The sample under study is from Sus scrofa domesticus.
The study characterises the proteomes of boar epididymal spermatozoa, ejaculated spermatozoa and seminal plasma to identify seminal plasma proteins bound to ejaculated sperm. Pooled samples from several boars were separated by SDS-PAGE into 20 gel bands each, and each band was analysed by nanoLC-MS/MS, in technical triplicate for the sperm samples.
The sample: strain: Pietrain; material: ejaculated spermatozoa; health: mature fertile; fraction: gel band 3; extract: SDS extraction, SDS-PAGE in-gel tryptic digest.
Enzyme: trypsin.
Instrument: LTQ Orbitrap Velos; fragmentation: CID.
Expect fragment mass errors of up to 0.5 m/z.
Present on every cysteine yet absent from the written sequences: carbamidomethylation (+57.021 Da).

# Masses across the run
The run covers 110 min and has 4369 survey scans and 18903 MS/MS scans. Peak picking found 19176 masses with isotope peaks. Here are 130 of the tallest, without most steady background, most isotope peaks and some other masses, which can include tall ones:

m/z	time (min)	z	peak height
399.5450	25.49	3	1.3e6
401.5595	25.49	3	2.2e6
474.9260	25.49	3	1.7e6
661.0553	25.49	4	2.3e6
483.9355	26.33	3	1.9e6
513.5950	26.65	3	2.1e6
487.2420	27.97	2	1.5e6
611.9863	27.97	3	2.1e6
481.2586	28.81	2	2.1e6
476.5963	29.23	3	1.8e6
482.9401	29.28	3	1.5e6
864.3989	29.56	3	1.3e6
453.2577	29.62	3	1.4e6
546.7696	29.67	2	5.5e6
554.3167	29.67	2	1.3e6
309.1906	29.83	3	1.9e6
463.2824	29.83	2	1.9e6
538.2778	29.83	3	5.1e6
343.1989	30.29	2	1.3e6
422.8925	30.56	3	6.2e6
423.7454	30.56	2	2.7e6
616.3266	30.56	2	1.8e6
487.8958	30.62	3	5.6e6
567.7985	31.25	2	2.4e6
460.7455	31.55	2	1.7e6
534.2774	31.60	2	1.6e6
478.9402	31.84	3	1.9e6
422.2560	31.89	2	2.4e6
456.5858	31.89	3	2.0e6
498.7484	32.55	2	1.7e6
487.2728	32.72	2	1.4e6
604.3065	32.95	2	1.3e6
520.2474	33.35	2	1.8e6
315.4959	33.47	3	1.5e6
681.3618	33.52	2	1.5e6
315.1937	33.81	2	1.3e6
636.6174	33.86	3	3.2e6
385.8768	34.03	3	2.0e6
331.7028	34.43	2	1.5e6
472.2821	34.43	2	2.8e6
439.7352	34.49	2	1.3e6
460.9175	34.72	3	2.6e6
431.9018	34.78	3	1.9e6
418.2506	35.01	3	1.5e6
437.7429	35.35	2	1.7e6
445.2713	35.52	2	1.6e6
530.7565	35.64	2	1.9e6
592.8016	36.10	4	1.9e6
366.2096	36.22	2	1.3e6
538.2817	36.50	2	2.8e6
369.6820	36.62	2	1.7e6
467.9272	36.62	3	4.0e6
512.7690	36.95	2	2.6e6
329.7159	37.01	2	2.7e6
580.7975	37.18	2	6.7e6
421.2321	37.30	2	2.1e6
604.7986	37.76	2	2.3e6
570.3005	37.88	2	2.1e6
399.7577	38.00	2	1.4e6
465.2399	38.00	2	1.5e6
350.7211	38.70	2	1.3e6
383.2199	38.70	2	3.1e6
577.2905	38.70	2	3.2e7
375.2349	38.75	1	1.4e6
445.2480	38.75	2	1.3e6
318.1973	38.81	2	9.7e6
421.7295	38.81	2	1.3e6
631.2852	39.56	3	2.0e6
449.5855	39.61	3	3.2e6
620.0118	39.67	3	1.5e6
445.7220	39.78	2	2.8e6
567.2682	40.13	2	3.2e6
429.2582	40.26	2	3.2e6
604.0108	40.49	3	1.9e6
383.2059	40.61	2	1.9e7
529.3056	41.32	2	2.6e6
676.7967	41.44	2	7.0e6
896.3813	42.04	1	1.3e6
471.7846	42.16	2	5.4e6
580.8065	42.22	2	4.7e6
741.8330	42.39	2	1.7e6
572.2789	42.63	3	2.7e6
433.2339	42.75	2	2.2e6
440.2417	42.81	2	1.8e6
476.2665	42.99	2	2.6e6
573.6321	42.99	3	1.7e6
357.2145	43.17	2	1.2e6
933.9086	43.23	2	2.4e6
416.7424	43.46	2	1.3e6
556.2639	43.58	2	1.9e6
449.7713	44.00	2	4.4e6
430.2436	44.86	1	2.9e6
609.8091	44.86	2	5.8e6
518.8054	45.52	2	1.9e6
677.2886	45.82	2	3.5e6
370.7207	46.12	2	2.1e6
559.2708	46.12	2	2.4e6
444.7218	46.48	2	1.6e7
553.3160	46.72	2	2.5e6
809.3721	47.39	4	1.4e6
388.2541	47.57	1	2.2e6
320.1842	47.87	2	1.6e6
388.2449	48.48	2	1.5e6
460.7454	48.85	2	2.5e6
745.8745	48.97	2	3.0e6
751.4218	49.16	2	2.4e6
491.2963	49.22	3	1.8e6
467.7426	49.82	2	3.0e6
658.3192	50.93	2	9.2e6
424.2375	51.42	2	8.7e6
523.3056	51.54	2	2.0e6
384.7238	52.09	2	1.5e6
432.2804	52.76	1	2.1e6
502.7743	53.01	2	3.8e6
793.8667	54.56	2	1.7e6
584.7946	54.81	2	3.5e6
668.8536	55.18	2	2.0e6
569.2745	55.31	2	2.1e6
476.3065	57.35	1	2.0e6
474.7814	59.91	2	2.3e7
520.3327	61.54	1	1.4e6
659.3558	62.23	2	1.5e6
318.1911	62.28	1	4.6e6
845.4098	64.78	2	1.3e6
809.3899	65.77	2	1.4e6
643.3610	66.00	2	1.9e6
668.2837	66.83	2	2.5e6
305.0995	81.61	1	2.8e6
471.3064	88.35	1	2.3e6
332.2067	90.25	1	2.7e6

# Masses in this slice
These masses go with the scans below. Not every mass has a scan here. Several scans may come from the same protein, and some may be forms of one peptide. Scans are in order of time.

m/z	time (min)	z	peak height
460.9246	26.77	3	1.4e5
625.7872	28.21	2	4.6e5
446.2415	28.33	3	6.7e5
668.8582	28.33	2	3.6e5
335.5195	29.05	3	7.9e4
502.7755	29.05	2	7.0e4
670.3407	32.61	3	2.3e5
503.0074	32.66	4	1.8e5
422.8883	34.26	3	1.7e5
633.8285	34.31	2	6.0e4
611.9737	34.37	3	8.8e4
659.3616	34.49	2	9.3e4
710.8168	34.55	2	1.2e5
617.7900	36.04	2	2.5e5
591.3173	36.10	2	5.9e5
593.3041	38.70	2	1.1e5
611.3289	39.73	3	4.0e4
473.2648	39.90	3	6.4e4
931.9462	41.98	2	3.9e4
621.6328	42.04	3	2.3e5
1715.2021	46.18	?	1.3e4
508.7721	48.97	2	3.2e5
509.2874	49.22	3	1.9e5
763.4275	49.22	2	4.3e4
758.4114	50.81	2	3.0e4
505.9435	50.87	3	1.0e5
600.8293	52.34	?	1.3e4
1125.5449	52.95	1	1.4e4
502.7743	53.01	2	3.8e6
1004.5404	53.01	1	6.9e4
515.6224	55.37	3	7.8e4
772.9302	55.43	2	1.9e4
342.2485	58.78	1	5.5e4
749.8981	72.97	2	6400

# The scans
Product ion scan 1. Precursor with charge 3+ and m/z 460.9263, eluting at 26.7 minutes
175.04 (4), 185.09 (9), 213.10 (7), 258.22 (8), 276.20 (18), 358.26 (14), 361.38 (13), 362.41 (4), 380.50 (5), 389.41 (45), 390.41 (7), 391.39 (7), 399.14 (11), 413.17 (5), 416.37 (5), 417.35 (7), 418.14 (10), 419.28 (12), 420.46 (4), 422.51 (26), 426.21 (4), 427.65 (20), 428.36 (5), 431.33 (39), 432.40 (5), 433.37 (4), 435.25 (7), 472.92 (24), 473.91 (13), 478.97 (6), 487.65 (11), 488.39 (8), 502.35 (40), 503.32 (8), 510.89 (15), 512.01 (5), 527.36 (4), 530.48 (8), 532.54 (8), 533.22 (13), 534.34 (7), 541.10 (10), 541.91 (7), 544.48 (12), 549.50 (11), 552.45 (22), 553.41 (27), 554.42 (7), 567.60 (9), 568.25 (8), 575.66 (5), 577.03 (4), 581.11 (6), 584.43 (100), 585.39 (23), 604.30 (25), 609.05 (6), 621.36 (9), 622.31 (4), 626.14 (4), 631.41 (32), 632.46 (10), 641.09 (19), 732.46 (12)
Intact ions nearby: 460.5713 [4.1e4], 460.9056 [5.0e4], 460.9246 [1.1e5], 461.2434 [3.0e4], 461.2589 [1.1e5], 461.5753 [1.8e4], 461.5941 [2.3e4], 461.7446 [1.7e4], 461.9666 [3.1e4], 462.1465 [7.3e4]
Candidates, best first:
1) EGLHNAKEILTR: firm
From: Hexokinase-2 (HKDC1, A0A8D0YV73)
Marked peaks: y1 (175.04), y2 (276.20), y3 (389.41), y4 (502.35), y5 (631.41), y6^2 (380.50), y8^2 (472.92), y9^3 (361.38), y10^3 (399.14), y11^3 (418.14), b10^2 (553.41), y2-H2O (258.22), b4-H2O (419.28), b8-H2O^2 (431.33), b10-H2O^2 (544.48), b11^2 or b6-H2O (604.30), y3 13C (390.41), b4-H2O 13C (420.46), y4 13C (503.32), y5 13C (632.46)

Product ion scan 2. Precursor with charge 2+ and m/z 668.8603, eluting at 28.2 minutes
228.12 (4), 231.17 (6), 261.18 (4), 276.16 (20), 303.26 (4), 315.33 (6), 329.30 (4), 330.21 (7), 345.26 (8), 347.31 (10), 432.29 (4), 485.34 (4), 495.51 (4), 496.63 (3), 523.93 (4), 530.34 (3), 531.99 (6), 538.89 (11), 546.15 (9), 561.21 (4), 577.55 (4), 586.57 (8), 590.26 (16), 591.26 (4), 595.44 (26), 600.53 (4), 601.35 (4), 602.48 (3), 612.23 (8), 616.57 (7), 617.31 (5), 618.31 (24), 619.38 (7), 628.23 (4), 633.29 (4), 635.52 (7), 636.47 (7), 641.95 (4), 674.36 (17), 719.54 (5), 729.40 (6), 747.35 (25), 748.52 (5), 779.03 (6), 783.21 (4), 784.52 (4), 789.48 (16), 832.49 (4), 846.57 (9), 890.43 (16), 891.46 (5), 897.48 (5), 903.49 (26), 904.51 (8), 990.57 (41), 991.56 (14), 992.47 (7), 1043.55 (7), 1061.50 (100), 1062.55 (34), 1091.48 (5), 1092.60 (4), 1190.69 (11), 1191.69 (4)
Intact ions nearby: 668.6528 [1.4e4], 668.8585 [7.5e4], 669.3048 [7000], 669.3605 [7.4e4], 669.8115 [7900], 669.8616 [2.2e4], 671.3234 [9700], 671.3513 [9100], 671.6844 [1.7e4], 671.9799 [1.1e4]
Candidates, best first:
1) FKASGVEGTDVVK: firm
From: Hexokinase-2 (HKDC1, A0A8D0YV73)
Marked peaks: y3 (345.26), y5 (561.21), y6 (618.31), y7 (747.35), y8 (846.57), y9 (903.49), y10 (990.57), y11 (1061.50), y12^2 (595.44), b2 (276.16), b3 (347.31), b6 (590.26), b7 (719.54), b11 (1091.48), b12 (1190.69), y2-H2O (228.12), y6-NH3 (601.35), y7-H2O (729.40), y11-H2O (1043.55), b3-H2O (329.30), b3-NH3 (330.21), b6 13C (591.26), y6 13C (619.38), y7 13C (748.52), y9 13C (904.51), y10 13C (991.56), y11 13C (1062.55), b11 13C (1092.60), b12 13C (1191.69)

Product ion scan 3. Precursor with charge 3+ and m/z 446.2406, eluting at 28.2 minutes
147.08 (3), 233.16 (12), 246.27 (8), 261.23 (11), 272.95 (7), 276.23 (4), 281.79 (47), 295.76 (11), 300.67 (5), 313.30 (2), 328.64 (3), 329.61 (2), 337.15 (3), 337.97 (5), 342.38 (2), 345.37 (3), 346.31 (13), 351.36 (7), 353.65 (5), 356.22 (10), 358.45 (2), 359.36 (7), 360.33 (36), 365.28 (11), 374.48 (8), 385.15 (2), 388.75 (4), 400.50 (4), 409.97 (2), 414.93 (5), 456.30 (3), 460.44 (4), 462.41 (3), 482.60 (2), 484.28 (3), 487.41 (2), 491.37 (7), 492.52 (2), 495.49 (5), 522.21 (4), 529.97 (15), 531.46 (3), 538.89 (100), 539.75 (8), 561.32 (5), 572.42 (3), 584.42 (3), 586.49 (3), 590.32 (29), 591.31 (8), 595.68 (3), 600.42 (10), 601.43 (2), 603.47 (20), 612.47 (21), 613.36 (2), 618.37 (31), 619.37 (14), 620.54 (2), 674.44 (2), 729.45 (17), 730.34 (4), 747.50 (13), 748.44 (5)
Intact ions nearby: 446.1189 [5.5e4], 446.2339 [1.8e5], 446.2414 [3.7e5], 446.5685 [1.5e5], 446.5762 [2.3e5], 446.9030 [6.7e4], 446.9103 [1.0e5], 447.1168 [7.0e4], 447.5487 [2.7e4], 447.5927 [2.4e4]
The same neutral mass as scan 2, in a different charge state and at about the same time. Recurring here: scan 2's b2, b6, y3, y5, y6 and y7.
Candidates, best first:
1) FKASGVEGTDVVK: firm
From: Hexokinase-2 (HKDC1, A0A8D0YV73)
Marked peaks: y2 (246.27), y3 (345.37), y4 (460.44), y5 (561.32), y6 (618.37), y7 (747.50), y11^2 (531.46), b2 (276.23), b5 (491.37), b6 (590.32), b6^2 (295.76), b7^2 (360.33), b8^2 (388.75), y6-H2O (600.42), y7-H2O (729.45), y7-H2O^2 (365.28), b6-H2O (572.42), b5 13C (492.52), b6 13C (591.31), y6 13C (619.37), y7-H2O 13C (730.34), y7 13C (748.44)

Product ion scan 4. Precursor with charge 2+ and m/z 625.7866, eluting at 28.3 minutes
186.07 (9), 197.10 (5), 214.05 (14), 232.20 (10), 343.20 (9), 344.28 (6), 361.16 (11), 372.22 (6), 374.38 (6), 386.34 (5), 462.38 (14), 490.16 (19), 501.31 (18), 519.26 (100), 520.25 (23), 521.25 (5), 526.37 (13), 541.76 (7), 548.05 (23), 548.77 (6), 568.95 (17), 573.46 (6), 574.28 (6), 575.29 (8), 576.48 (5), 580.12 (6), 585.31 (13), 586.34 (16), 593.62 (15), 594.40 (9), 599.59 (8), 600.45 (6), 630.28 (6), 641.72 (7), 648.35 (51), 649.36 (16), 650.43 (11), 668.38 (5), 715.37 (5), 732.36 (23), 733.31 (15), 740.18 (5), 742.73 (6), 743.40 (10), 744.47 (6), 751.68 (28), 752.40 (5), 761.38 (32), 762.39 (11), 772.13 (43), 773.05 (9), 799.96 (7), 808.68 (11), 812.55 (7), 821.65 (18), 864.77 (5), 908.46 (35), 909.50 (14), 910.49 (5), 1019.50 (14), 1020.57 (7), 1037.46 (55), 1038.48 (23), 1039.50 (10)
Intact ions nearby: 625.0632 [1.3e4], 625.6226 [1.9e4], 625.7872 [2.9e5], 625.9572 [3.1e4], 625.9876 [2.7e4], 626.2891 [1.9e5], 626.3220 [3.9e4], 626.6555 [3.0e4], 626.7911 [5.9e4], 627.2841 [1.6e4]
Candidates, best first:
1) NVEM[Oxidation]LEGTEGR: firm
From: Hexokinase-2 (HKDC1, A0A8D0YV73)
Marked peaks: y2 (232.20), y3 (361.16), y4 (462.38), y5 (519.26), y6 (648.35), y7 (761.38), y8 (908.46), y9 (1037.46), y10^2 (568.95), b2 (214.05), b3 (343.20), b4 (490.16), b6 (732.36), b9 (1019.50), y5-H2O (501.31), y6-H2O (630.28), y7-H2O (743.40), y7-H2O^2 (372.22), b2-NH3 (197.10), b5-H2O (585.31), b5-NH3 (586.34), b6-NH3 (715.37), a2 (186.07), a5 (575.29), y5 13C (520.25), y6 13C (649.36), y7 13C (762.39), y8 13C (909.50), b9 13C (1020.57), y9 13C (1038.48)

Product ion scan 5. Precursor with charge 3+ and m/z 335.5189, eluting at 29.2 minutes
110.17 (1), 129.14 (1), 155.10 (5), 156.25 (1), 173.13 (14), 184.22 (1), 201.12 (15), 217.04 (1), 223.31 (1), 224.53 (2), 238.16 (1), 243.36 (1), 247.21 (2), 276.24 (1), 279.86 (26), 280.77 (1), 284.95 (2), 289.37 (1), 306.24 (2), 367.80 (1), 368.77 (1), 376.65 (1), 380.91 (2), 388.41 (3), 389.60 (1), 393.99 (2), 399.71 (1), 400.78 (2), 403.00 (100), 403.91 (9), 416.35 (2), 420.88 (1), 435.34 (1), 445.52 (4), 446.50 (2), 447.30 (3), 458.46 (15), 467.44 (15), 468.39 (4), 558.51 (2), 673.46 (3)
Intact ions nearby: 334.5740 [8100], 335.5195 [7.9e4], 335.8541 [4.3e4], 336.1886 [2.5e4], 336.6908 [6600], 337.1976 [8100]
Candidates, best first:
1) AEMDLGLKK: firm
From: Hexokinase-2 (HKDC1, A0A8D0YV73)
Marked peaks: y3 (388.41), y4 (445.52), y5 (558.51), y5^2 (279.86), y6 (673.46), y7^2 (403.00), y8^2 (467.44), b2 (201.12), b4 (447.30), y8-H2O^2 (458.46), a2 (173.13), y3 13C (389.60)

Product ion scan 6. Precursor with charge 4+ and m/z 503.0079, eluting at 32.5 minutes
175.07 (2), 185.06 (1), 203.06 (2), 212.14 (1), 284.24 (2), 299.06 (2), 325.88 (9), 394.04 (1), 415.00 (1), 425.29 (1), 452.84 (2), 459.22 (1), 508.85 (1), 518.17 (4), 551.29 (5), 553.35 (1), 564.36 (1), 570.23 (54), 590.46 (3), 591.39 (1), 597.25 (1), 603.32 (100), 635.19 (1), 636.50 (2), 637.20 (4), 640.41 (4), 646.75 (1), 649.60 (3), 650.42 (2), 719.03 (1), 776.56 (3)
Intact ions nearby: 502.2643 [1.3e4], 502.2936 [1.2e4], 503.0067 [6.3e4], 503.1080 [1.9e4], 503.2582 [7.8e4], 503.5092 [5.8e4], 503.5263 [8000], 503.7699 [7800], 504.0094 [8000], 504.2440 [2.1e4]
Candidates, best first:
1) TTVGVDGSLYKTHPQYSR: firm
From: Hexokinase-2 (HKDC1, A0A8D0YV73)
Marked peaks: y5^2 (325.88), y9^2 (590.46), y13^2 (776.56), y13^3 (518.17), y14^3 (551.29), y15^3 (570.23), b2 (203.06)

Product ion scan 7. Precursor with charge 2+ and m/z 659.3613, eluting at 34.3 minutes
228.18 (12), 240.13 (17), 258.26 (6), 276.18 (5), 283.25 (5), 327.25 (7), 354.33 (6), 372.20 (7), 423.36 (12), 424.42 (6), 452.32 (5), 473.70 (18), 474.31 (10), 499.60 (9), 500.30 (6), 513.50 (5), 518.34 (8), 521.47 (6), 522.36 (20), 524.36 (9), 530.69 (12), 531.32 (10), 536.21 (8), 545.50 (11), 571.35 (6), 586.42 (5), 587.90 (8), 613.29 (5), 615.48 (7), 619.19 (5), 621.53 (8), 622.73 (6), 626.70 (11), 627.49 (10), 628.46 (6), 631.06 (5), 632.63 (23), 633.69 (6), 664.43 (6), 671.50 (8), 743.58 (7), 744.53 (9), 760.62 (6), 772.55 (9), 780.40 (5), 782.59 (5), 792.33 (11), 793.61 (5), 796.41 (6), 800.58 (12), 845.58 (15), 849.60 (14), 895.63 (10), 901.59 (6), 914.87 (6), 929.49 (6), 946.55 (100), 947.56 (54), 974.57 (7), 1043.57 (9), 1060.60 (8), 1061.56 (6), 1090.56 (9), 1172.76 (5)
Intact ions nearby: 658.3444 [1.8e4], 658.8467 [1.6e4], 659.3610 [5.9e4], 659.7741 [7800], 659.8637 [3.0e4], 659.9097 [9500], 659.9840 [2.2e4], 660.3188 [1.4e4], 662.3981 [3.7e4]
Candidates, best first:
1) GSLNPGKQLFEK: firm
From: Hexokinase-2 (HKDC1, A0A8D0YV73)
Marked peaks: y2 (276.18), y3 (423.36), y5 (664.43), y7 (849.60), y8 (946.55), y9 (1060.60), y11^2 (631.06), b4 (372.20), b8 (782.59), b9 (895.63), y4-H2O (518.34), y9-NH3 (1043.57), b3-H2O (240.13), b4-H2O (354.33), b5-NH3 (452.32), y8 13C (947.56), y9 13C (1061.56)

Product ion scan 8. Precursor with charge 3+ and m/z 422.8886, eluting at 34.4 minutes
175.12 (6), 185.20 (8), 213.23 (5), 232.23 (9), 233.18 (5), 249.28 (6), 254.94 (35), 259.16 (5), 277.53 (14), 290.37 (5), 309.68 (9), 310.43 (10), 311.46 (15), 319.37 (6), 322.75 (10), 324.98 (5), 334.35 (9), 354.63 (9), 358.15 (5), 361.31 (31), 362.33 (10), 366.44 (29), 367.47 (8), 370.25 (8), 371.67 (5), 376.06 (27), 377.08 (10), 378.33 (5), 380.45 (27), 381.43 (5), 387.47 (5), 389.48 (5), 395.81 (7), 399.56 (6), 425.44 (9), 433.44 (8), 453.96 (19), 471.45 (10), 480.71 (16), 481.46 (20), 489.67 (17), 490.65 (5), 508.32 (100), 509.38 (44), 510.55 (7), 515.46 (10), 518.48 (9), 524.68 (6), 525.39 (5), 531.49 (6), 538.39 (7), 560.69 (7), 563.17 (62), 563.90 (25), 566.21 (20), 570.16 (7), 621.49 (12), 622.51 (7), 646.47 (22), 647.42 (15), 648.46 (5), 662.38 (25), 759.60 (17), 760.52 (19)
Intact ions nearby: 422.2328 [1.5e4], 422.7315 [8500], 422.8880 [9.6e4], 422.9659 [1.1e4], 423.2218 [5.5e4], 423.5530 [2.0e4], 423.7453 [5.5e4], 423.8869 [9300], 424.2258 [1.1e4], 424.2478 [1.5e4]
Candidates, best first:
1) M[Oxidation]AKEGLLFEGR: firm
From: Hexokinase-2 (HKDC1, A0A8D0YV73)
Marked peaks: y2 (232.23), y3 (361.31), y4 (508.32), y4^2 (254.94), y5 (621.49), y5^2 (311.46), b6 (646.47), b7 (759.60), b7^2 (380.45), b8^2 (453.96), b9^2 (518.48), a3 (319.37), y3 13C (362.33), y4 13C (509.38)

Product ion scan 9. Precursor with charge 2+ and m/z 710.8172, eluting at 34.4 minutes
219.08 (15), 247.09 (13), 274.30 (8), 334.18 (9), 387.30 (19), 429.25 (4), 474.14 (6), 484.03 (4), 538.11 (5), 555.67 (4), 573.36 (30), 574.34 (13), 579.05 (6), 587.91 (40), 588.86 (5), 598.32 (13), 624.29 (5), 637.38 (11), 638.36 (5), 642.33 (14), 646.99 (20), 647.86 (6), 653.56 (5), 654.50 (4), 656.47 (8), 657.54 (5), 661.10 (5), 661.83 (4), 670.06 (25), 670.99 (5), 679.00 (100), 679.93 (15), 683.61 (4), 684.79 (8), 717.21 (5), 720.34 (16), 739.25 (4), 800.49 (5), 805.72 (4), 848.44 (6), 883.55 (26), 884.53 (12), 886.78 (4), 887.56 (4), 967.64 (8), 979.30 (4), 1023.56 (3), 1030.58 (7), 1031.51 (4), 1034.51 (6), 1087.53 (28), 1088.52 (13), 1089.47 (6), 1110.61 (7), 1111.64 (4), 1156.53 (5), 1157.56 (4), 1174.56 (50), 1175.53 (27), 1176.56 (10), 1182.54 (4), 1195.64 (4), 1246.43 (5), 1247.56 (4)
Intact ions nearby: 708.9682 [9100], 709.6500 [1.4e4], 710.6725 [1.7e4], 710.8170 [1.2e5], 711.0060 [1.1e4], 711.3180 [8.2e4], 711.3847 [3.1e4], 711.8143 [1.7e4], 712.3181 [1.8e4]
Candidates, best first:
1) M[Oxidation]VSGM[Dioxidation]YMGELVR: fair
2) M[Oxidation]VSGMYM[Dioxidation]GELVR: speculative
The doubt is over which residue is modified.
From: Hexokinase-2 (HKDC1, A0A8D0YV73)
Marked peaks for the first candidate: y2 (274.30), y3 (387.30), y5 (573.36), y8 (1030.58), y9 (1087.53), y10 (1174.56), y10^2 (587.91), y11^2 (637.38), b2 (247.09), b3 (334.18), b6 (717.21), b7 (848.44), b9 (1034.51), b11 (1246.43), y10-H2O (1156.53), a2 (219.08), y5 13C (574.34), y8 13C (1031.51), y9 13C (1088.52), y10 13C (1175.53), b11 13C (1247.56)

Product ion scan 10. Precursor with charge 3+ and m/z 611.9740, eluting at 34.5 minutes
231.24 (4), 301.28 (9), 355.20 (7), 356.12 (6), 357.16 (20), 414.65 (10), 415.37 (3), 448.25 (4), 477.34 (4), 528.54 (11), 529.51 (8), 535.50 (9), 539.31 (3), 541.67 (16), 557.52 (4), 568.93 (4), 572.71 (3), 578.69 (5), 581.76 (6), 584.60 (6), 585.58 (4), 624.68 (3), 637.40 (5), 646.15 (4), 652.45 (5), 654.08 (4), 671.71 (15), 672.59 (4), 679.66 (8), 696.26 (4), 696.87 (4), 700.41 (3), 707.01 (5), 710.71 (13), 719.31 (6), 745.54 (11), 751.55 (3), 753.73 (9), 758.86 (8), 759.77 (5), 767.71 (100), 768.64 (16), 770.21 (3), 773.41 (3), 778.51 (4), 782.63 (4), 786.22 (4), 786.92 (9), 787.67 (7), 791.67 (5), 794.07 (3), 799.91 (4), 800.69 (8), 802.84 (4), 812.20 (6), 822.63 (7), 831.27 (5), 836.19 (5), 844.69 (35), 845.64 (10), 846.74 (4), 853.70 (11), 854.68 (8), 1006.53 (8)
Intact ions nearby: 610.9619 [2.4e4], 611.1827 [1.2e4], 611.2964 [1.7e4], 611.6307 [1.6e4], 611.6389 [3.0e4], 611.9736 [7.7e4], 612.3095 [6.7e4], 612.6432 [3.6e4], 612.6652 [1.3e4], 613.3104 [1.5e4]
Candidates, best first:
1) TEFDREIDRGSLNPGK: firm
From: Hexokinase-2 (HKDC1, A0A8D0YV73)
Marked peaks: y3 (301.28), y4 (415.37), y5 (528.54), y8^2 (414.65), y12^2 (671.71), y14^3 (535.50), b2 (231.24), b6 (778.51), b8 (1006.53), b12^2 (710.71), b13^2 (767.71), b15^2 (844.69)

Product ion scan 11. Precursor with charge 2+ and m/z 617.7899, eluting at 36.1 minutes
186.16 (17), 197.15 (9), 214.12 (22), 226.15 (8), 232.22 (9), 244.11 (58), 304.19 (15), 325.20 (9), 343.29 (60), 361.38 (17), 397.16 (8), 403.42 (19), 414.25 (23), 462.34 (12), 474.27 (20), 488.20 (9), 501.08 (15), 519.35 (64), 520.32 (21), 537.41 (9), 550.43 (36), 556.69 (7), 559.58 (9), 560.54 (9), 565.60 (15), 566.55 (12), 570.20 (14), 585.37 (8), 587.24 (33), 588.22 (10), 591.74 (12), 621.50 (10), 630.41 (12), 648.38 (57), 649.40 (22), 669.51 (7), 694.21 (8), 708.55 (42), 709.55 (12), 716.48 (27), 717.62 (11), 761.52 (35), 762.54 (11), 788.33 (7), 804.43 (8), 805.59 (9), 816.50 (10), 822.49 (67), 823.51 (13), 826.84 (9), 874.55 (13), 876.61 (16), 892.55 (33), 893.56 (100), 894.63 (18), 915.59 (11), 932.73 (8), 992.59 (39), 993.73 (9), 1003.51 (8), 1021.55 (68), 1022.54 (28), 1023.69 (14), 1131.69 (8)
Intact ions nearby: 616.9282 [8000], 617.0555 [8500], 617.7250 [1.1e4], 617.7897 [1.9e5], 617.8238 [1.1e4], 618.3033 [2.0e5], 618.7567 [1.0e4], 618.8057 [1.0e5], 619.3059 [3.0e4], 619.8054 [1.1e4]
Relative to scan 4, the neutral mass is about 15.99 Da lighter. Recurring here: that scan's b2, b3, y2, y3, y4, y5, y6 and y7. Moved by the same mass: that scan's b4 to 474.27, b6 to 716.48, b9 to 1003.51, y8 to 892.55, y9 to 1021.55.
Candidates, best first:
1) NVEMLEGTEGR: firm
From: Hexokinase-2 (HKDC1, A0A8D0YV73)
Marked peaks: y2 (232.22), y3 (361.38), y4 (462.34), y5 (519.35), y6 (648.38), y7 (761.52), y8 (892.55), y9 (1021.55), b2 (214.12), b3 (343.29), b4 (474.27), b5 (587.24), b6 (716.48), b8 (874.55), b9 (1003.51), y6-H2O (630.41), b2-NH3 (197.15), b3-H2O (325.20), a2 (186.16), y5 13C (520.32), b5 13C (588.22), y6 13C (649.40), b6 13C (717.62), y7 13C (762.54), y9 13C (1022.54)

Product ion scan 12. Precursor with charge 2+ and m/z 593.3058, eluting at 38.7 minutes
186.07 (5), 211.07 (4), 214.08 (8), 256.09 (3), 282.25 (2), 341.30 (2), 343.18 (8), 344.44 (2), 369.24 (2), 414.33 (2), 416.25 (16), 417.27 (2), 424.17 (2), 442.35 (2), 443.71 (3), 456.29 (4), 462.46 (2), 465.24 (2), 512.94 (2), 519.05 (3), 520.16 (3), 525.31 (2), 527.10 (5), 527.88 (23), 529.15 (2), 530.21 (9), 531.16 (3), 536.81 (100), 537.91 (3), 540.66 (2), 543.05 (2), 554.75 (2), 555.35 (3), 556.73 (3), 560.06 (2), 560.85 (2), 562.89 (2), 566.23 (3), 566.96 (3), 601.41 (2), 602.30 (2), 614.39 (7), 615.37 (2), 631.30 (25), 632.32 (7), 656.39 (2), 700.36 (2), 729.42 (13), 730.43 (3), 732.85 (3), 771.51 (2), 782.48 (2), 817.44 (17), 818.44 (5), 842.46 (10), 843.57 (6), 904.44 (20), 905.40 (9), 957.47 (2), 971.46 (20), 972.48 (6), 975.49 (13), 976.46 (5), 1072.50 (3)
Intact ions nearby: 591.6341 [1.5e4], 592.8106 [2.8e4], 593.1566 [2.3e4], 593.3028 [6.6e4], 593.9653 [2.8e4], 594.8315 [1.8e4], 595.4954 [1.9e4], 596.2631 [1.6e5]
Candidates, best first:
1) IPASWTNPSGR: firm
From: Tripeptidyl-peptidase 2 (A0A480Z4Y2)
Marked peaks: y4 (416.25), y5 (530.21), y6 (631.30), y7 (817.44), y8 (904.44), y9 (975.49), y10 (1072.50), y10^2 (536.81), b2 (211.07), b4 (369.24), b5 (555.35), b6 (656.39), y2-H2O (214.08), y6-NH3 (614.39), y9-H2O (957.47), y10-H2O^2 (527.88), a4 (341.30), y4 13C (417.27), y5 13C (531.16), y6-NH3 13C (615.37), y6 13C (632.32), y7 13C (818.44), y8 13C (905.40), y9 13C (976.46)

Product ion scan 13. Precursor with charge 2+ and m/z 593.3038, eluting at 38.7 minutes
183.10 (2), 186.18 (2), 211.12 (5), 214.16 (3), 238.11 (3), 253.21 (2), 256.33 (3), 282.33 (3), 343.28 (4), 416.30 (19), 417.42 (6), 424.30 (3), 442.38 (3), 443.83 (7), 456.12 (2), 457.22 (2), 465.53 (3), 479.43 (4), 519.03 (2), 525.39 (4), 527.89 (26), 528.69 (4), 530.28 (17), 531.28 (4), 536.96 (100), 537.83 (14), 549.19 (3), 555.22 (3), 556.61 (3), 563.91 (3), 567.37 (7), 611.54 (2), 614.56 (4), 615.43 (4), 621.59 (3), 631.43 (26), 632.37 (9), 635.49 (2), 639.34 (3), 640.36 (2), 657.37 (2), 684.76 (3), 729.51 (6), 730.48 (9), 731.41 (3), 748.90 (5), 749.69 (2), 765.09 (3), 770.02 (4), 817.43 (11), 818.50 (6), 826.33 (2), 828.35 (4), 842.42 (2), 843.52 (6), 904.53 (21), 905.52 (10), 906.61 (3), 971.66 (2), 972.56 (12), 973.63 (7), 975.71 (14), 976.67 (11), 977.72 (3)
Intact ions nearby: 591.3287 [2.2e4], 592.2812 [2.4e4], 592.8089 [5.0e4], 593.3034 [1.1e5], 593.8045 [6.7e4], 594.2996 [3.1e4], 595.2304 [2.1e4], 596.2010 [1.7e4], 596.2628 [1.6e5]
Same precursor as scan 12 and at about the same time. Shared peaks include that scan's b5, y4, y5, y6, y7, y8, y9 and y10^2.
Candidates, best first:
1) IPASWTNPSGR: firm
From: Tripeptidyl-peptidase 2 (A0A480Z4Y2)
Marked peaks: y4 (416.30), y5 (530.28), y6 (631.43), y7 (817.43), y8 (904.53), y9 (975.71), y10^2 (536.96), b2 (211.12), b3 (282.33), b5 (555.22), y2-H2O (214.16), y10-H2O^2 (527.89), a2 (183.10), y4 13C (417.42), y5 13C (531.28), y6 13C (632.37), y7 13C (818.50), y8 13C (905.52), y9 13C (976.67)

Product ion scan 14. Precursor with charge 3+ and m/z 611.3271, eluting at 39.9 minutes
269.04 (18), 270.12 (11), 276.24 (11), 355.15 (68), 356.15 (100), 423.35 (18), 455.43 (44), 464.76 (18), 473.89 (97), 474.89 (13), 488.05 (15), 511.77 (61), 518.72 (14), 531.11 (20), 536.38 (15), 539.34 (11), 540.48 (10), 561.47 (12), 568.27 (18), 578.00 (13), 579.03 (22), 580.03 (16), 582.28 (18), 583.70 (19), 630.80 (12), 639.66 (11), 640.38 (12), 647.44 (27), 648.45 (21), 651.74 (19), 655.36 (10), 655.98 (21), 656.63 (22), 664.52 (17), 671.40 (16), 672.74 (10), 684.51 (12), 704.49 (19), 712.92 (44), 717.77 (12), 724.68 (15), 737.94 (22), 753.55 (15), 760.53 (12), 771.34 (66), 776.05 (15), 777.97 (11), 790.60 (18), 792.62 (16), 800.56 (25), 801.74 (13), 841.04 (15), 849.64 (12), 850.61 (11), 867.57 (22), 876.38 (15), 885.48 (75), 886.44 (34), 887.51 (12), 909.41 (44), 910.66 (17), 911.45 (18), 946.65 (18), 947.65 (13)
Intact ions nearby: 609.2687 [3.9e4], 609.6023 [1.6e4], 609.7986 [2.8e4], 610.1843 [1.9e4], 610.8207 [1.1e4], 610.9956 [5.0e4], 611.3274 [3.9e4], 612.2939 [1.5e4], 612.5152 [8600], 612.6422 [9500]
Candidates, best first:
1) EIDRGSLNPGKQLFEK with an M+1 precursor: firm
From: Hexokinase-2 (HKDC1, A0A8D0YV73)
Marked peaks: y2 (276.24), y3 (423.35), y4 (536.38), y5 (664.52), y6 (792.62), y7 (849.64), y8 (946.65), y8^2 (473.89), y9^2 (531.11), y11^2 (630.80), b7 (771.34), b8 (885.48), b8 13C (886.44), y8 13C (947.65)

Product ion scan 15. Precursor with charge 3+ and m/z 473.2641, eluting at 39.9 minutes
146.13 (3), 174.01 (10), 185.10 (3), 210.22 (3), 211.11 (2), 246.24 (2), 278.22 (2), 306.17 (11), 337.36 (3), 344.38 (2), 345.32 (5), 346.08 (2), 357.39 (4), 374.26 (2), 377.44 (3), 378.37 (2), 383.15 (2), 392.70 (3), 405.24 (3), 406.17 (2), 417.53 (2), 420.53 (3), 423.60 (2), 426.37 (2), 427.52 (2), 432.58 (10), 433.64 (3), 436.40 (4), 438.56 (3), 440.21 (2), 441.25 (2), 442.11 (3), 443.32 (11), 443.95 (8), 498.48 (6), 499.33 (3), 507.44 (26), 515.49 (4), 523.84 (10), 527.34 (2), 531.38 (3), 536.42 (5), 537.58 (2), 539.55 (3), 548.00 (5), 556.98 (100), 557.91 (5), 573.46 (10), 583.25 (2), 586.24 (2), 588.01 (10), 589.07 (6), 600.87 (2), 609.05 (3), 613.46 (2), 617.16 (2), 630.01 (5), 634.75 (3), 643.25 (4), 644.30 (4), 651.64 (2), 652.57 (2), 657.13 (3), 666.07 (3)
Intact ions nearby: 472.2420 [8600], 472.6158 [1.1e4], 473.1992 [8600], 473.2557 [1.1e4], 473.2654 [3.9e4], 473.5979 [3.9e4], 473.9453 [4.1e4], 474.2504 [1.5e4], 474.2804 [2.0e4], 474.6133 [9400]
Candidates, best first:
1) SW[Dioxidation]VQTLRPLSAK: good
From: Tripeptidyl-peptidase 2 (A0A480Z4Y2)
Marked peaks: y9^2 (507.44), y10^2 (556.98), b2 (306.17), b3 (405.24), y8^2 or b7-H2O^2 (443.32)

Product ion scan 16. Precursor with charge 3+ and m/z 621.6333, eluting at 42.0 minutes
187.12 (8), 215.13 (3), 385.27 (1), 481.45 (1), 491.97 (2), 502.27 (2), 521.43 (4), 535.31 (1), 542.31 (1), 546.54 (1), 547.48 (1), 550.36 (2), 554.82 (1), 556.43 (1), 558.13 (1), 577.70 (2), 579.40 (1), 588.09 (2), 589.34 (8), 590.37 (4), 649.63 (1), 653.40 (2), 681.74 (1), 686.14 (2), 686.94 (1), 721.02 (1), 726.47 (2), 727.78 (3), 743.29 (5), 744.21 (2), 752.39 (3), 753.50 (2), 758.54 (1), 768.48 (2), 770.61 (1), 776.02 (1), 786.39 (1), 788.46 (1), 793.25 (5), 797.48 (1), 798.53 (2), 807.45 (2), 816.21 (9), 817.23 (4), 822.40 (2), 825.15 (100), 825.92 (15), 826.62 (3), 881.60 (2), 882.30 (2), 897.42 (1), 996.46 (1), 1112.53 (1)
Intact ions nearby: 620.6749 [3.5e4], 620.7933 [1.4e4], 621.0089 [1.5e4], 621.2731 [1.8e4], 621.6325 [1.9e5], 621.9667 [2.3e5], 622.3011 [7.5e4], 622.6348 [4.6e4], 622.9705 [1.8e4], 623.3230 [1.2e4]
Candidates, best first:
1) TIYDKM[Oxidation]VDEYSLNAGK: firm
From: Hexokinase-2 (HKDC1, A0A8D0YV73)
Marked peaks: y5 (502.27), y6 (589.34), y7 (752.39), y9 (996.46), y12^2 (686.14), y13^2 (743.29), y14^2 (825.15), y14^3 (550.36), y15^3 (588.09), b2 (215.13), b6 (768.48), b8^2 (491.97), y14-H2O^2 or y14-NH3^2 (816.21), y6 13C (590.37)

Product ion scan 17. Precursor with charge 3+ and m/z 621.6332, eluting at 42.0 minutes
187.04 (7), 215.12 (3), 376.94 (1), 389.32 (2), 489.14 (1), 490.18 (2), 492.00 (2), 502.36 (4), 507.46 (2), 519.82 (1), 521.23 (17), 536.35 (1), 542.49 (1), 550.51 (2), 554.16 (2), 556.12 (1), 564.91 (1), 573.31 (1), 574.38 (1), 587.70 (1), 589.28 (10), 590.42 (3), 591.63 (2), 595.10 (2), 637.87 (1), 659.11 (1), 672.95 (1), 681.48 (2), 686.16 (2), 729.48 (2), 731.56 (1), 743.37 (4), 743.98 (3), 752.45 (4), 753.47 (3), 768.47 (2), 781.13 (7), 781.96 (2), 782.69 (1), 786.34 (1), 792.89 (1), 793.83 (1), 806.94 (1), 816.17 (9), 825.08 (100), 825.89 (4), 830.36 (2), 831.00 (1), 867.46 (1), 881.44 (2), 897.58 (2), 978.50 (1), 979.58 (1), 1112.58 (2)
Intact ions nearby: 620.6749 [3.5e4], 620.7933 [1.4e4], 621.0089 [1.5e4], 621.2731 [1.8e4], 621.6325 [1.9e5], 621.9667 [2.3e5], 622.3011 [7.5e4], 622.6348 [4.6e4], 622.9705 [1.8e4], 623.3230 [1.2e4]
Same precursor as scan 16 and at about the same time. The peaks in common include that scan's b2, b8^2, y5, y6, y7, y13^2, y14^2 and y14^3.
Candidates, best first:
1) TIYDKM[Oxidation]VDEYSLNAGK: firm
From: Hexokinase-2 (HKDC1, A0A8D0YV73)
Marked peaks: y5 (502.36), y6 (589.28), y7 (752.45), y13^2 (743.37), y14^2 (825.08), y14^3 (550.51), b2 (215.12), b8^2 (492.00), b11^2 (681.48), b14^2 (830.36), y14-H2O^2 (816.17), y6 13C (590.42)

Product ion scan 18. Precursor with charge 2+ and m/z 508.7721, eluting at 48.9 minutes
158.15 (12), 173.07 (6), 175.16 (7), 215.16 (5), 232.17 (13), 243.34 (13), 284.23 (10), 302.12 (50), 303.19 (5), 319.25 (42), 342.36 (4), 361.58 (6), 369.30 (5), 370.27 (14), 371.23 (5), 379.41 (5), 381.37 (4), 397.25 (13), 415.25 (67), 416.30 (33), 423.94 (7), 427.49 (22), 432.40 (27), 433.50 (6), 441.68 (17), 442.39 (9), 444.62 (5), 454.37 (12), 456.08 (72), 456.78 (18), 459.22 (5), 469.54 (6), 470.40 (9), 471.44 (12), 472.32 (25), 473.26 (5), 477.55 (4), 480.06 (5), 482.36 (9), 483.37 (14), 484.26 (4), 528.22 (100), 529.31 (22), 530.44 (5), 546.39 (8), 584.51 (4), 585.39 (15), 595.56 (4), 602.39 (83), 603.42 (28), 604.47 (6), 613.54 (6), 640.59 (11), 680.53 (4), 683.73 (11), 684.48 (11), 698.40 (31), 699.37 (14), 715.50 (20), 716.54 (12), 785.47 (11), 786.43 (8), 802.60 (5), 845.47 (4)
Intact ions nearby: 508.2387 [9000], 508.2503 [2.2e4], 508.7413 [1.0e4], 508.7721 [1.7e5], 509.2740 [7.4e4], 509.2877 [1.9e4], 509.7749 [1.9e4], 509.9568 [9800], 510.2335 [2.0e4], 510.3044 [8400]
Candidates, best first:
1) DGELIGLSGR: firm
From: Tripeptidyl-peptidase 2 (A0A480Z4Y2)
Marked peaks: y1 (175.16), y2 (232.17), y3 (319.25), y4 (432.40), y6 (602.39), y7 (715.50), b2 (173.07), b3 (302.12), b4 (415.25), b5 (528.22), b7 (698.40), b8 (785.47), y1-NH3 (158.15), y2-NH3 (215.16), y5-NH3 (472.32), b4-H2O (397.25), b7-H2O (680.53), b6 or y6-NH3 (585.39), y4 13C (433.50), y5-NH3 13C (473.26), b5 13C (529.31), y6 13C (603.42), b7 13C (699.37), y7 13C (716.54)

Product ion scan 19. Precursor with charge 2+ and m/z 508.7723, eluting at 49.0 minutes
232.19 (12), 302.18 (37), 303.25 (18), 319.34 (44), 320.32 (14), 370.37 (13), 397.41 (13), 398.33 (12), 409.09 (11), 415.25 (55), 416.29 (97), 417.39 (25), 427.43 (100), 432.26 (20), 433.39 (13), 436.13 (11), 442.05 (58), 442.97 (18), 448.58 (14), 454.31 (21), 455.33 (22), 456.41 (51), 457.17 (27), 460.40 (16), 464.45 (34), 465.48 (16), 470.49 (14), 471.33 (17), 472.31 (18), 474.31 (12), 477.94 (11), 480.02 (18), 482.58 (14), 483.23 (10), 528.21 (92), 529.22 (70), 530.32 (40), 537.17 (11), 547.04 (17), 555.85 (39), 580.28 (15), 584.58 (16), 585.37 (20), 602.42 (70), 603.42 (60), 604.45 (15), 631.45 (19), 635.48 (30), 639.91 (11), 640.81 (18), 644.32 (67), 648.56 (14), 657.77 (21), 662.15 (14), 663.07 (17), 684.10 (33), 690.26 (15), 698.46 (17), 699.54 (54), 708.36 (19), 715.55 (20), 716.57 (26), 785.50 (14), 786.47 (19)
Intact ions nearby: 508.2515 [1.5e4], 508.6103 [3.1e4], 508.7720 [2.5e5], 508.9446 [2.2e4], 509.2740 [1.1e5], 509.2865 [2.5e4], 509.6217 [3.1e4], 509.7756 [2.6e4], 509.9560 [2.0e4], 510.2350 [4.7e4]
The same precursor as scan 18 and at about the same time. Recurring here: scan 18's b5, b7, b8, y2, y3, y4, y6 and y7.
Candidates, best first:
1) DGELIGLSGR: firm
From: Tripeptidyl-peptidase 2 (A0A480Z4Y2)
Marked peaks: y2 (232.19), y3 (319.34), y4 (432.26), y6 (602.42), y7 (715.55), b3 (302.18), b4 (415.25), b5 (528.21), b6 (585.37), b7 (698.46), b8 (785.50), y5-H2O (471.33), y5-NH3 (472.31)

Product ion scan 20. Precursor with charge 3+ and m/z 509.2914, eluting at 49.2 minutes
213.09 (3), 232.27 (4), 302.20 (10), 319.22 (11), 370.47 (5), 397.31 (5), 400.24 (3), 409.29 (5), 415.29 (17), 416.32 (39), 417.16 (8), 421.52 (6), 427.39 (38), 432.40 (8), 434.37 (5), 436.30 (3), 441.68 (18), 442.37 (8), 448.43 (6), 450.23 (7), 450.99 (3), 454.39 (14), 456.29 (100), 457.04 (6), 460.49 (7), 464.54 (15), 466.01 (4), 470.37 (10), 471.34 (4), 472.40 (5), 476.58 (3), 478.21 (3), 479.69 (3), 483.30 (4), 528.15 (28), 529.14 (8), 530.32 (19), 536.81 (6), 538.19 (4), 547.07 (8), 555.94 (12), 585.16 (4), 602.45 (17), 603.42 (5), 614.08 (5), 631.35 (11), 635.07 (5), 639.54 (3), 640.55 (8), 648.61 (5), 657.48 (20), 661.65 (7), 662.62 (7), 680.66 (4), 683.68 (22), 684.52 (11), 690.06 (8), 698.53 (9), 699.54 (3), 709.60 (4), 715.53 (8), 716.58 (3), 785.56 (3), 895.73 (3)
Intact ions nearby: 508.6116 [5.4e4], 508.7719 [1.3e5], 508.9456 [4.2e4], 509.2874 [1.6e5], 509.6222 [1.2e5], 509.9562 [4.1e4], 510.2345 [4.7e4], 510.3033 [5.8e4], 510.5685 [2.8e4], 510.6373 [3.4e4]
Against scan 12, the neutral mass is about 340.26 Da heavier. Recurring here: that scan's y4, y5, y6 and y10^2. Shifted by that mass: scan 12's b4 to 709.60 (b7 here), b5 to 895.73 (b8 here).
Candidates, best first:
1) VLKIPASWTNPSGR: good
From: Tripeptidyl-peptidase 2 (A0A480Z4Y2)
Marked peaks: y2 (232.27), y3 (319.22), y4 (416.32), y5 (530.32), y6 (631.35), y7^2 (409.29), y10^2 (536.81), y12^2 (657.48), b4 (454.39), b7 (709.60), b8 (895.73), b8^2 (448.43), b10^2 (555.94), y3-NH3 (302.20), b10-H2O^2 (547.07), y4 13C (417.16)

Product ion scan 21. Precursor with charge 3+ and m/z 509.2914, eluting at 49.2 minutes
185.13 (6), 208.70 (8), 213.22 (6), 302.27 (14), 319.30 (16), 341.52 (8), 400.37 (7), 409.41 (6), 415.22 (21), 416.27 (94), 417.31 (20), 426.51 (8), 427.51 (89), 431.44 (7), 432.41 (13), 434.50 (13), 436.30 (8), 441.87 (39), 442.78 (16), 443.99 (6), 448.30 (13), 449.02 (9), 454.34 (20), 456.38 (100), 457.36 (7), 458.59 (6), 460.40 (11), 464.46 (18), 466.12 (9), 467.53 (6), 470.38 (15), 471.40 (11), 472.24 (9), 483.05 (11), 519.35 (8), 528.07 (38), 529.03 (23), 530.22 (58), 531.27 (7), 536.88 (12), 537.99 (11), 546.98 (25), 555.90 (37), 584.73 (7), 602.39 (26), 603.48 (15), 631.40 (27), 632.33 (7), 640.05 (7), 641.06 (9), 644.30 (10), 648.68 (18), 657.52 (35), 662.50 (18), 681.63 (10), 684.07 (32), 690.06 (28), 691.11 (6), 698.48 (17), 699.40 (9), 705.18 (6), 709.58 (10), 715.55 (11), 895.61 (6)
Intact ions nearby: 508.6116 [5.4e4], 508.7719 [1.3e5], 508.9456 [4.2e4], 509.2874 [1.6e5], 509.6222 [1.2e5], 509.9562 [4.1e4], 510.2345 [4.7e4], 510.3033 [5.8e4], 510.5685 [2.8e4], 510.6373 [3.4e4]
The same precursor as scan 20 and at about the same time. Shared peaks include scan 20's b10^2, y3, y4, y5, y6, y7^2, y10^2 and y12^2.
Candidates, best first:
1) VLKIPASWTNPSGR: good
From: Tripeptidyl-peptidase 2 (A0A480Z4Y2)
Marked peaks: y3 (319.30), y4 (416.27), y4^2 (208.70), y5 (530.22), y6 (631.40), y7^2 (409.41), y10^2 (536.88), y12^2 (657.52), b2 (213.22), b4 (454.34), b7 (709.58), b8 (895.61), b8^2 (448.30), b10^2 (555.90), y3-NH3 (302.27), y7-H2O^2 (400.37), b4-H2O (436.30), b10-H2O^2 (546.98), a2 (185.13), y4 13C (417.31), y5 13C (531.27), y6 13C (632.33)

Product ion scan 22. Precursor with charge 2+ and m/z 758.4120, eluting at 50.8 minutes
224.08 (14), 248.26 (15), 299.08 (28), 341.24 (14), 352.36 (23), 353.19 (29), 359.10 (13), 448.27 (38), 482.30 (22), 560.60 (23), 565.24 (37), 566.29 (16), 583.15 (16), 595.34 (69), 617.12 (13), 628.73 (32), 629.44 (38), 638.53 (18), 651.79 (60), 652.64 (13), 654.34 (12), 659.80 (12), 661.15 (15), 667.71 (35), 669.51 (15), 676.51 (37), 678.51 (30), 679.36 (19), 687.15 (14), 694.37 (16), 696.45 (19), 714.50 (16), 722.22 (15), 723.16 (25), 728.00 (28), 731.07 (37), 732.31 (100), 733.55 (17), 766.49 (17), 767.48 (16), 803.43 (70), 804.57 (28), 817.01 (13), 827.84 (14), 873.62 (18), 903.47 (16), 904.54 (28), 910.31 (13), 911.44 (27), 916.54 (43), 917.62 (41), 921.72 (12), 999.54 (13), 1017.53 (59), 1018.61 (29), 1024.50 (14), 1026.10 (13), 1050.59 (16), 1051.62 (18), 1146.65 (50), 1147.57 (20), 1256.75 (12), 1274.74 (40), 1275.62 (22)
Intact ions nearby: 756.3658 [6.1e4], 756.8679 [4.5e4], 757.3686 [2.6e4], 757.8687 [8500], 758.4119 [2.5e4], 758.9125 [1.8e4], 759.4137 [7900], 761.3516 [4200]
Candidates, best first:
1) QIQETLAHFSLTK: firm
From: Hexokinase-2 (HKDC1, A0A8D0YV73)
Marked peaks: y2 (248.26), y4 (448.27), y5 (595.34), y6 (732.31), y7 (803.43), y8 (916.54), y9 (1017.53), y10 (1146.65), y11 (1274.74), y12^2 (694.37), y9-H2O (999.54), b2-H2O (224.08), b3-NH3 (353.19), b4-NH3 (482.30), b6-NH3 (696.45), b7-H2O (766.49), b8-H2O (903.47), b8-NH3 (904.54), b9-H2O (1050.59), y7 13C (804.57), y9 13C (1018.61), y10 13C (1147.57), y11 13C (1275.62)

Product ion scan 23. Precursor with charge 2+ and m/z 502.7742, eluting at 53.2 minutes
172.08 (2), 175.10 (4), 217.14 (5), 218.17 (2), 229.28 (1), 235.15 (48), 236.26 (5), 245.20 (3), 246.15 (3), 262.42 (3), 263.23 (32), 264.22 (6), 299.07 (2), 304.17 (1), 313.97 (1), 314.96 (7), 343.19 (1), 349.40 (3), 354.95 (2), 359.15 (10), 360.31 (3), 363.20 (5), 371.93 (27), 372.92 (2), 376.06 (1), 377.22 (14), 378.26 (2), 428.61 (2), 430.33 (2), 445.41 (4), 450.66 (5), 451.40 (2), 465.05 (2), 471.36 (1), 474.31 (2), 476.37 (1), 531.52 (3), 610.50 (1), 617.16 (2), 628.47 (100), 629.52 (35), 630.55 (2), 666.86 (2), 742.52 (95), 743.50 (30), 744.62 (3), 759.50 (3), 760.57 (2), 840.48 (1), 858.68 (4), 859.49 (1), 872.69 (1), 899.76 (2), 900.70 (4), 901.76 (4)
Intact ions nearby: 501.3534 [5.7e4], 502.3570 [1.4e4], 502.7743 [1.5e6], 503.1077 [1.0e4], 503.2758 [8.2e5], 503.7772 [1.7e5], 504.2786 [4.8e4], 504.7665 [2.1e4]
Candidates, best first:
1) DFNPTAIVK: firm
From: Hexokinase-2 (HKDC1, A0A8D0YV73)
Marked peaks: y2 (246.15), y5 (531.52), y6 (628.47), y6^2 (314.96), y7 (742.52), y7^2 (371.93), y8^2 (445.41), b2 (263.23), b3 (377.22), b4 (474.31), b7 (759.50), b8 (858.68), b2-H2O (245.20), a2 (235.15), a3 (349.40), b3-H2O or y3 (359.15), b3 13C (378.26), y6 13C (629.52), y7 13C (743.50), b7 13C (760.57), b8 13C (859.49)

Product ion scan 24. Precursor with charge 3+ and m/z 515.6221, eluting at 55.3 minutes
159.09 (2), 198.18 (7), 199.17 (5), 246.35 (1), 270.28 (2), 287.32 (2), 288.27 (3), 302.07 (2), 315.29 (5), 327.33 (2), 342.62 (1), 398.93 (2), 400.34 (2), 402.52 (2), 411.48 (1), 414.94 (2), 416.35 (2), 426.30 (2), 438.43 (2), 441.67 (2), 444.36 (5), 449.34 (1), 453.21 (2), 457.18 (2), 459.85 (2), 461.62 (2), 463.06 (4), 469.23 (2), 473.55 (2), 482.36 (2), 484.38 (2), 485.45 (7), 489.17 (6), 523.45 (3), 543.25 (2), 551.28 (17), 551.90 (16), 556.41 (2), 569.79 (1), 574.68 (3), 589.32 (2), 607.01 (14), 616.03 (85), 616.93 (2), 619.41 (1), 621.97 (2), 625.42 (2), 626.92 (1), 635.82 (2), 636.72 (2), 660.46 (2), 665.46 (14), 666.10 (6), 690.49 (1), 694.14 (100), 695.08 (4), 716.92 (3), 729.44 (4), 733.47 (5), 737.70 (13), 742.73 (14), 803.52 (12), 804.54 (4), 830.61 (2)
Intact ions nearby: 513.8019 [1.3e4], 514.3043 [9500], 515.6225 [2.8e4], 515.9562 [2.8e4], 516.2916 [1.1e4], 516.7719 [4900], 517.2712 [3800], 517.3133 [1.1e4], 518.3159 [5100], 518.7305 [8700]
Candidates, best first:
1) ASGVEGTDVVKLLEK: firm
From: Hexokinase-2 (HKDC1, A0A8D0YV73)
Marked peaks: y6 (729.44), y10^2 (551.28), y11^2 (616.03), y12^2 (665.46), y13^2 (694.14), y14^2 (737.70), b4 (315.29), b5 (444.36), y4-H2O (484.38), y11-H2O^2 (607.01), b3-H2O (198.18)

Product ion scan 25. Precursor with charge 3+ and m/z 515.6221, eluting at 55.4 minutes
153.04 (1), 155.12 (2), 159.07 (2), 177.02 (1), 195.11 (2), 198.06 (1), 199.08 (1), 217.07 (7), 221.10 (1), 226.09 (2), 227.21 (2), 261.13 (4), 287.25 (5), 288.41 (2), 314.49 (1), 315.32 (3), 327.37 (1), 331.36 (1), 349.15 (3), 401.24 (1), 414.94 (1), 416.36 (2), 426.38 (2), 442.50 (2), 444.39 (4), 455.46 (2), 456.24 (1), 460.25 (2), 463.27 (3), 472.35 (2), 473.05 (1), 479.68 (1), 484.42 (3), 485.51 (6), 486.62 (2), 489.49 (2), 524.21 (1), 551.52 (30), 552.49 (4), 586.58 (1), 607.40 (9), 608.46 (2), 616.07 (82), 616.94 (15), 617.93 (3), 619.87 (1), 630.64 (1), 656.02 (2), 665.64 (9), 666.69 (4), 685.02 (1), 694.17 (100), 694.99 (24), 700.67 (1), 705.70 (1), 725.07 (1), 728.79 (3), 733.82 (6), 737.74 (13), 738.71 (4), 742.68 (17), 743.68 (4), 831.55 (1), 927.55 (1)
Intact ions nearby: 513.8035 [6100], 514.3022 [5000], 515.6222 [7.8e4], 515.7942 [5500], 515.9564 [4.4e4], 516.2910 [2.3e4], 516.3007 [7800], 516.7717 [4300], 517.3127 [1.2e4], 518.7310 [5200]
Same precursor as scan 24 and at about the same time. Shared peaks include scan 24's b5, y10^2, y11^2, y12^2, y13^2 and y14^2.
Candidates, best first:
1) ASGVEGTDVVKLLEK: firm
From: Hexokinase-2 (HKDC1, A0A8D0YV73)
Marked peaks: y9^3 (349.15), y10^2 (551.52), y11^2 (616.07), y12^2 (665.64), y13^2 (694.17), y14^2 (737.74), b5 (444.39), y4-H2O (484.42), a4 (287.25)

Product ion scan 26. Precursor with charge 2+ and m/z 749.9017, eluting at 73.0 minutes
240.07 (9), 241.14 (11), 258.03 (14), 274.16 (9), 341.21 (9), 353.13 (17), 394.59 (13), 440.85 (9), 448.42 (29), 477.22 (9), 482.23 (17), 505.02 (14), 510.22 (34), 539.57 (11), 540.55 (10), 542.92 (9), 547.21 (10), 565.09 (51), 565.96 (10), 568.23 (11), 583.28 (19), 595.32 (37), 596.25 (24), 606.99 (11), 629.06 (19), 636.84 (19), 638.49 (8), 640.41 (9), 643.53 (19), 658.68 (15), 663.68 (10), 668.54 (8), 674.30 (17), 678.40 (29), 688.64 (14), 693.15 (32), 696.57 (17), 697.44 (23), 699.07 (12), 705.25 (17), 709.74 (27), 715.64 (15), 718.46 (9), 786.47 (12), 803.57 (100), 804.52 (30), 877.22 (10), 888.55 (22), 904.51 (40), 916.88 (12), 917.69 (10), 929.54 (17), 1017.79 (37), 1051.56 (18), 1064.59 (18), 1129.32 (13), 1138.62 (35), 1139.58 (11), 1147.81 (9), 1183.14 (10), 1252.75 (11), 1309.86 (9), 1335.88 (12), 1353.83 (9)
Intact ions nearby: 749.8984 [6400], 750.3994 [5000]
Against scan 22, the neutral mass is about 17.02 Da lighter. Recurring here: that scan's y4, y5, y7 and y9.
Candidates, best first:
1) [Gln->pyro-Glu]-QIQETLAHFSLTK: firm
From: Hexokinase-2 (HKDC1, A0A8D0YV73)
Marked peaks: y4 (448.42), y5 (595.32), y7 (803.57), y9 (1017.79), b3 (353.13), b4 (482.23), b5 (583.28), b6 (696.57), b8 (904.51), b9 (1051.56), b10 (1138.62), y7-NH3 (786.47), b6-H2O (678.40), y10-H2O^2 or b5-H2O (565.09), y7 13C (804.52), b10 13C (1139.58)

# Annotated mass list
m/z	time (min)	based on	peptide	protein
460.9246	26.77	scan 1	EGLHNAKEILTR	HKDC1
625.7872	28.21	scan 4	NVEM[Oxidation]LEGTEGR	HKDC1
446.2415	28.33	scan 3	FKASGVEGTDVVK	HKDC1
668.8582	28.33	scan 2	FKASGVEGTDVVK	HKDC1
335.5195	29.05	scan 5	AEMDLGLKK	HKDC1
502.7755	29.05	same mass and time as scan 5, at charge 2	AEMDLGLKK	HKDC1
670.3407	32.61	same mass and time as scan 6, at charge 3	TTVGVDGSLYKTHPQYSR	HKDC1
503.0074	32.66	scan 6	TTVGVDGSLYKTHPQYSR	HKDC1
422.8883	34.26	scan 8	M[Oxidation]AKEGLLFEGR	HKDC1
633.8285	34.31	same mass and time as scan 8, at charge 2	M[Oxidation]AKEGLLFEGR	HKDC1
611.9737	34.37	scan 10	TEFDREIDRGSLNPGK	HKDC1
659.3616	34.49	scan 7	GSLNPGKQLFEK	HKDC1
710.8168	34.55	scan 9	M[Oxidation]VSGM[Dioxidation]YMGELVR (site uncertain)	HKDC1
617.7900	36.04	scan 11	NVEMLEGTEGR	HKDC1
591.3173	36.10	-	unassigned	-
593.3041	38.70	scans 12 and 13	IPASWTNPSGR	Tripeptidyl-peptidase 2 (A0A480Z4Y2)
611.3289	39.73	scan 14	EIDRGSLNPGKQLFEK with an M+1 precursor	HKDC1
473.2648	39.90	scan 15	SW[Dioxidation]VQTLRPLSAK	Tripeptidyl-peptidase 2 (A0A480Z4Y2)
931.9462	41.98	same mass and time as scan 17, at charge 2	TIYDKM[Oxidation]VDEYSLNAGK	HKDC1
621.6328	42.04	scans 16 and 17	TIYDKM[Oxidation]VDEYSLNAGK	HKDC1
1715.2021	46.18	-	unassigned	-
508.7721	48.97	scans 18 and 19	DGELIGLSGR	Tripeptidyl-peptidase 2 (A0A480Z4Y2)
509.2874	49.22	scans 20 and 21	VLKIPASWTNPSGR	Tripeptidyl-peptidase 2 (A0A480Z4Y2)
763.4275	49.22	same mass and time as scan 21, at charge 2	VLKIPASWTNPSGR	Tripeptidyl-peptidase 2 (A0A480Z4Y2)
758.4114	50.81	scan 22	QIQETLAHFSLTK	HKDC1
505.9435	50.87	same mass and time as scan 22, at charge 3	QIQETLAHFSLTK	HKDC1
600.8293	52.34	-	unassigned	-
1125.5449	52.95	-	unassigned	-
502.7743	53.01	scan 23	DFNPTAIVK	HKDC1
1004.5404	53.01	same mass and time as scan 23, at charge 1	DFNPTAIVK	HKDC1
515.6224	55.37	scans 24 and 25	ASGVEGTDVVKLLEK	HKDC1
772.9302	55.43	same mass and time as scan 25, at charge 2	ASGVEGTDVVKLLEK	HKDC1
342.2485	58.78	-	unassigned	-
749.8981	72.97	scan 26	[Gln->pyro-Glu]-QIQETLAHFSLTK	HKDC1

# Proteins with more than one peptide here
- Scans 1, 2, 3, 4, 5, 6, 7, 8, 9, 10, 11, 14, 16, 17, 22, 23, 24, 25 and 26: 14 peptides of Hexokinase-2 (HKDC1, A0A8D0YV73). These scans cover residues 54-62, 175-191, 275-307, 313-323, 347-358, 408-425, 469-481, 493-501, 792-802 and 823-838 of its 1016 residues.
- Scans 12, 13, 15, 18, 19, 20 and 21: 4 peptides of Tripeptidyl-peptidase 2 (A0A480Z4Y2). These scans cover residues 155-178 and 880-891 of its 1337 residues.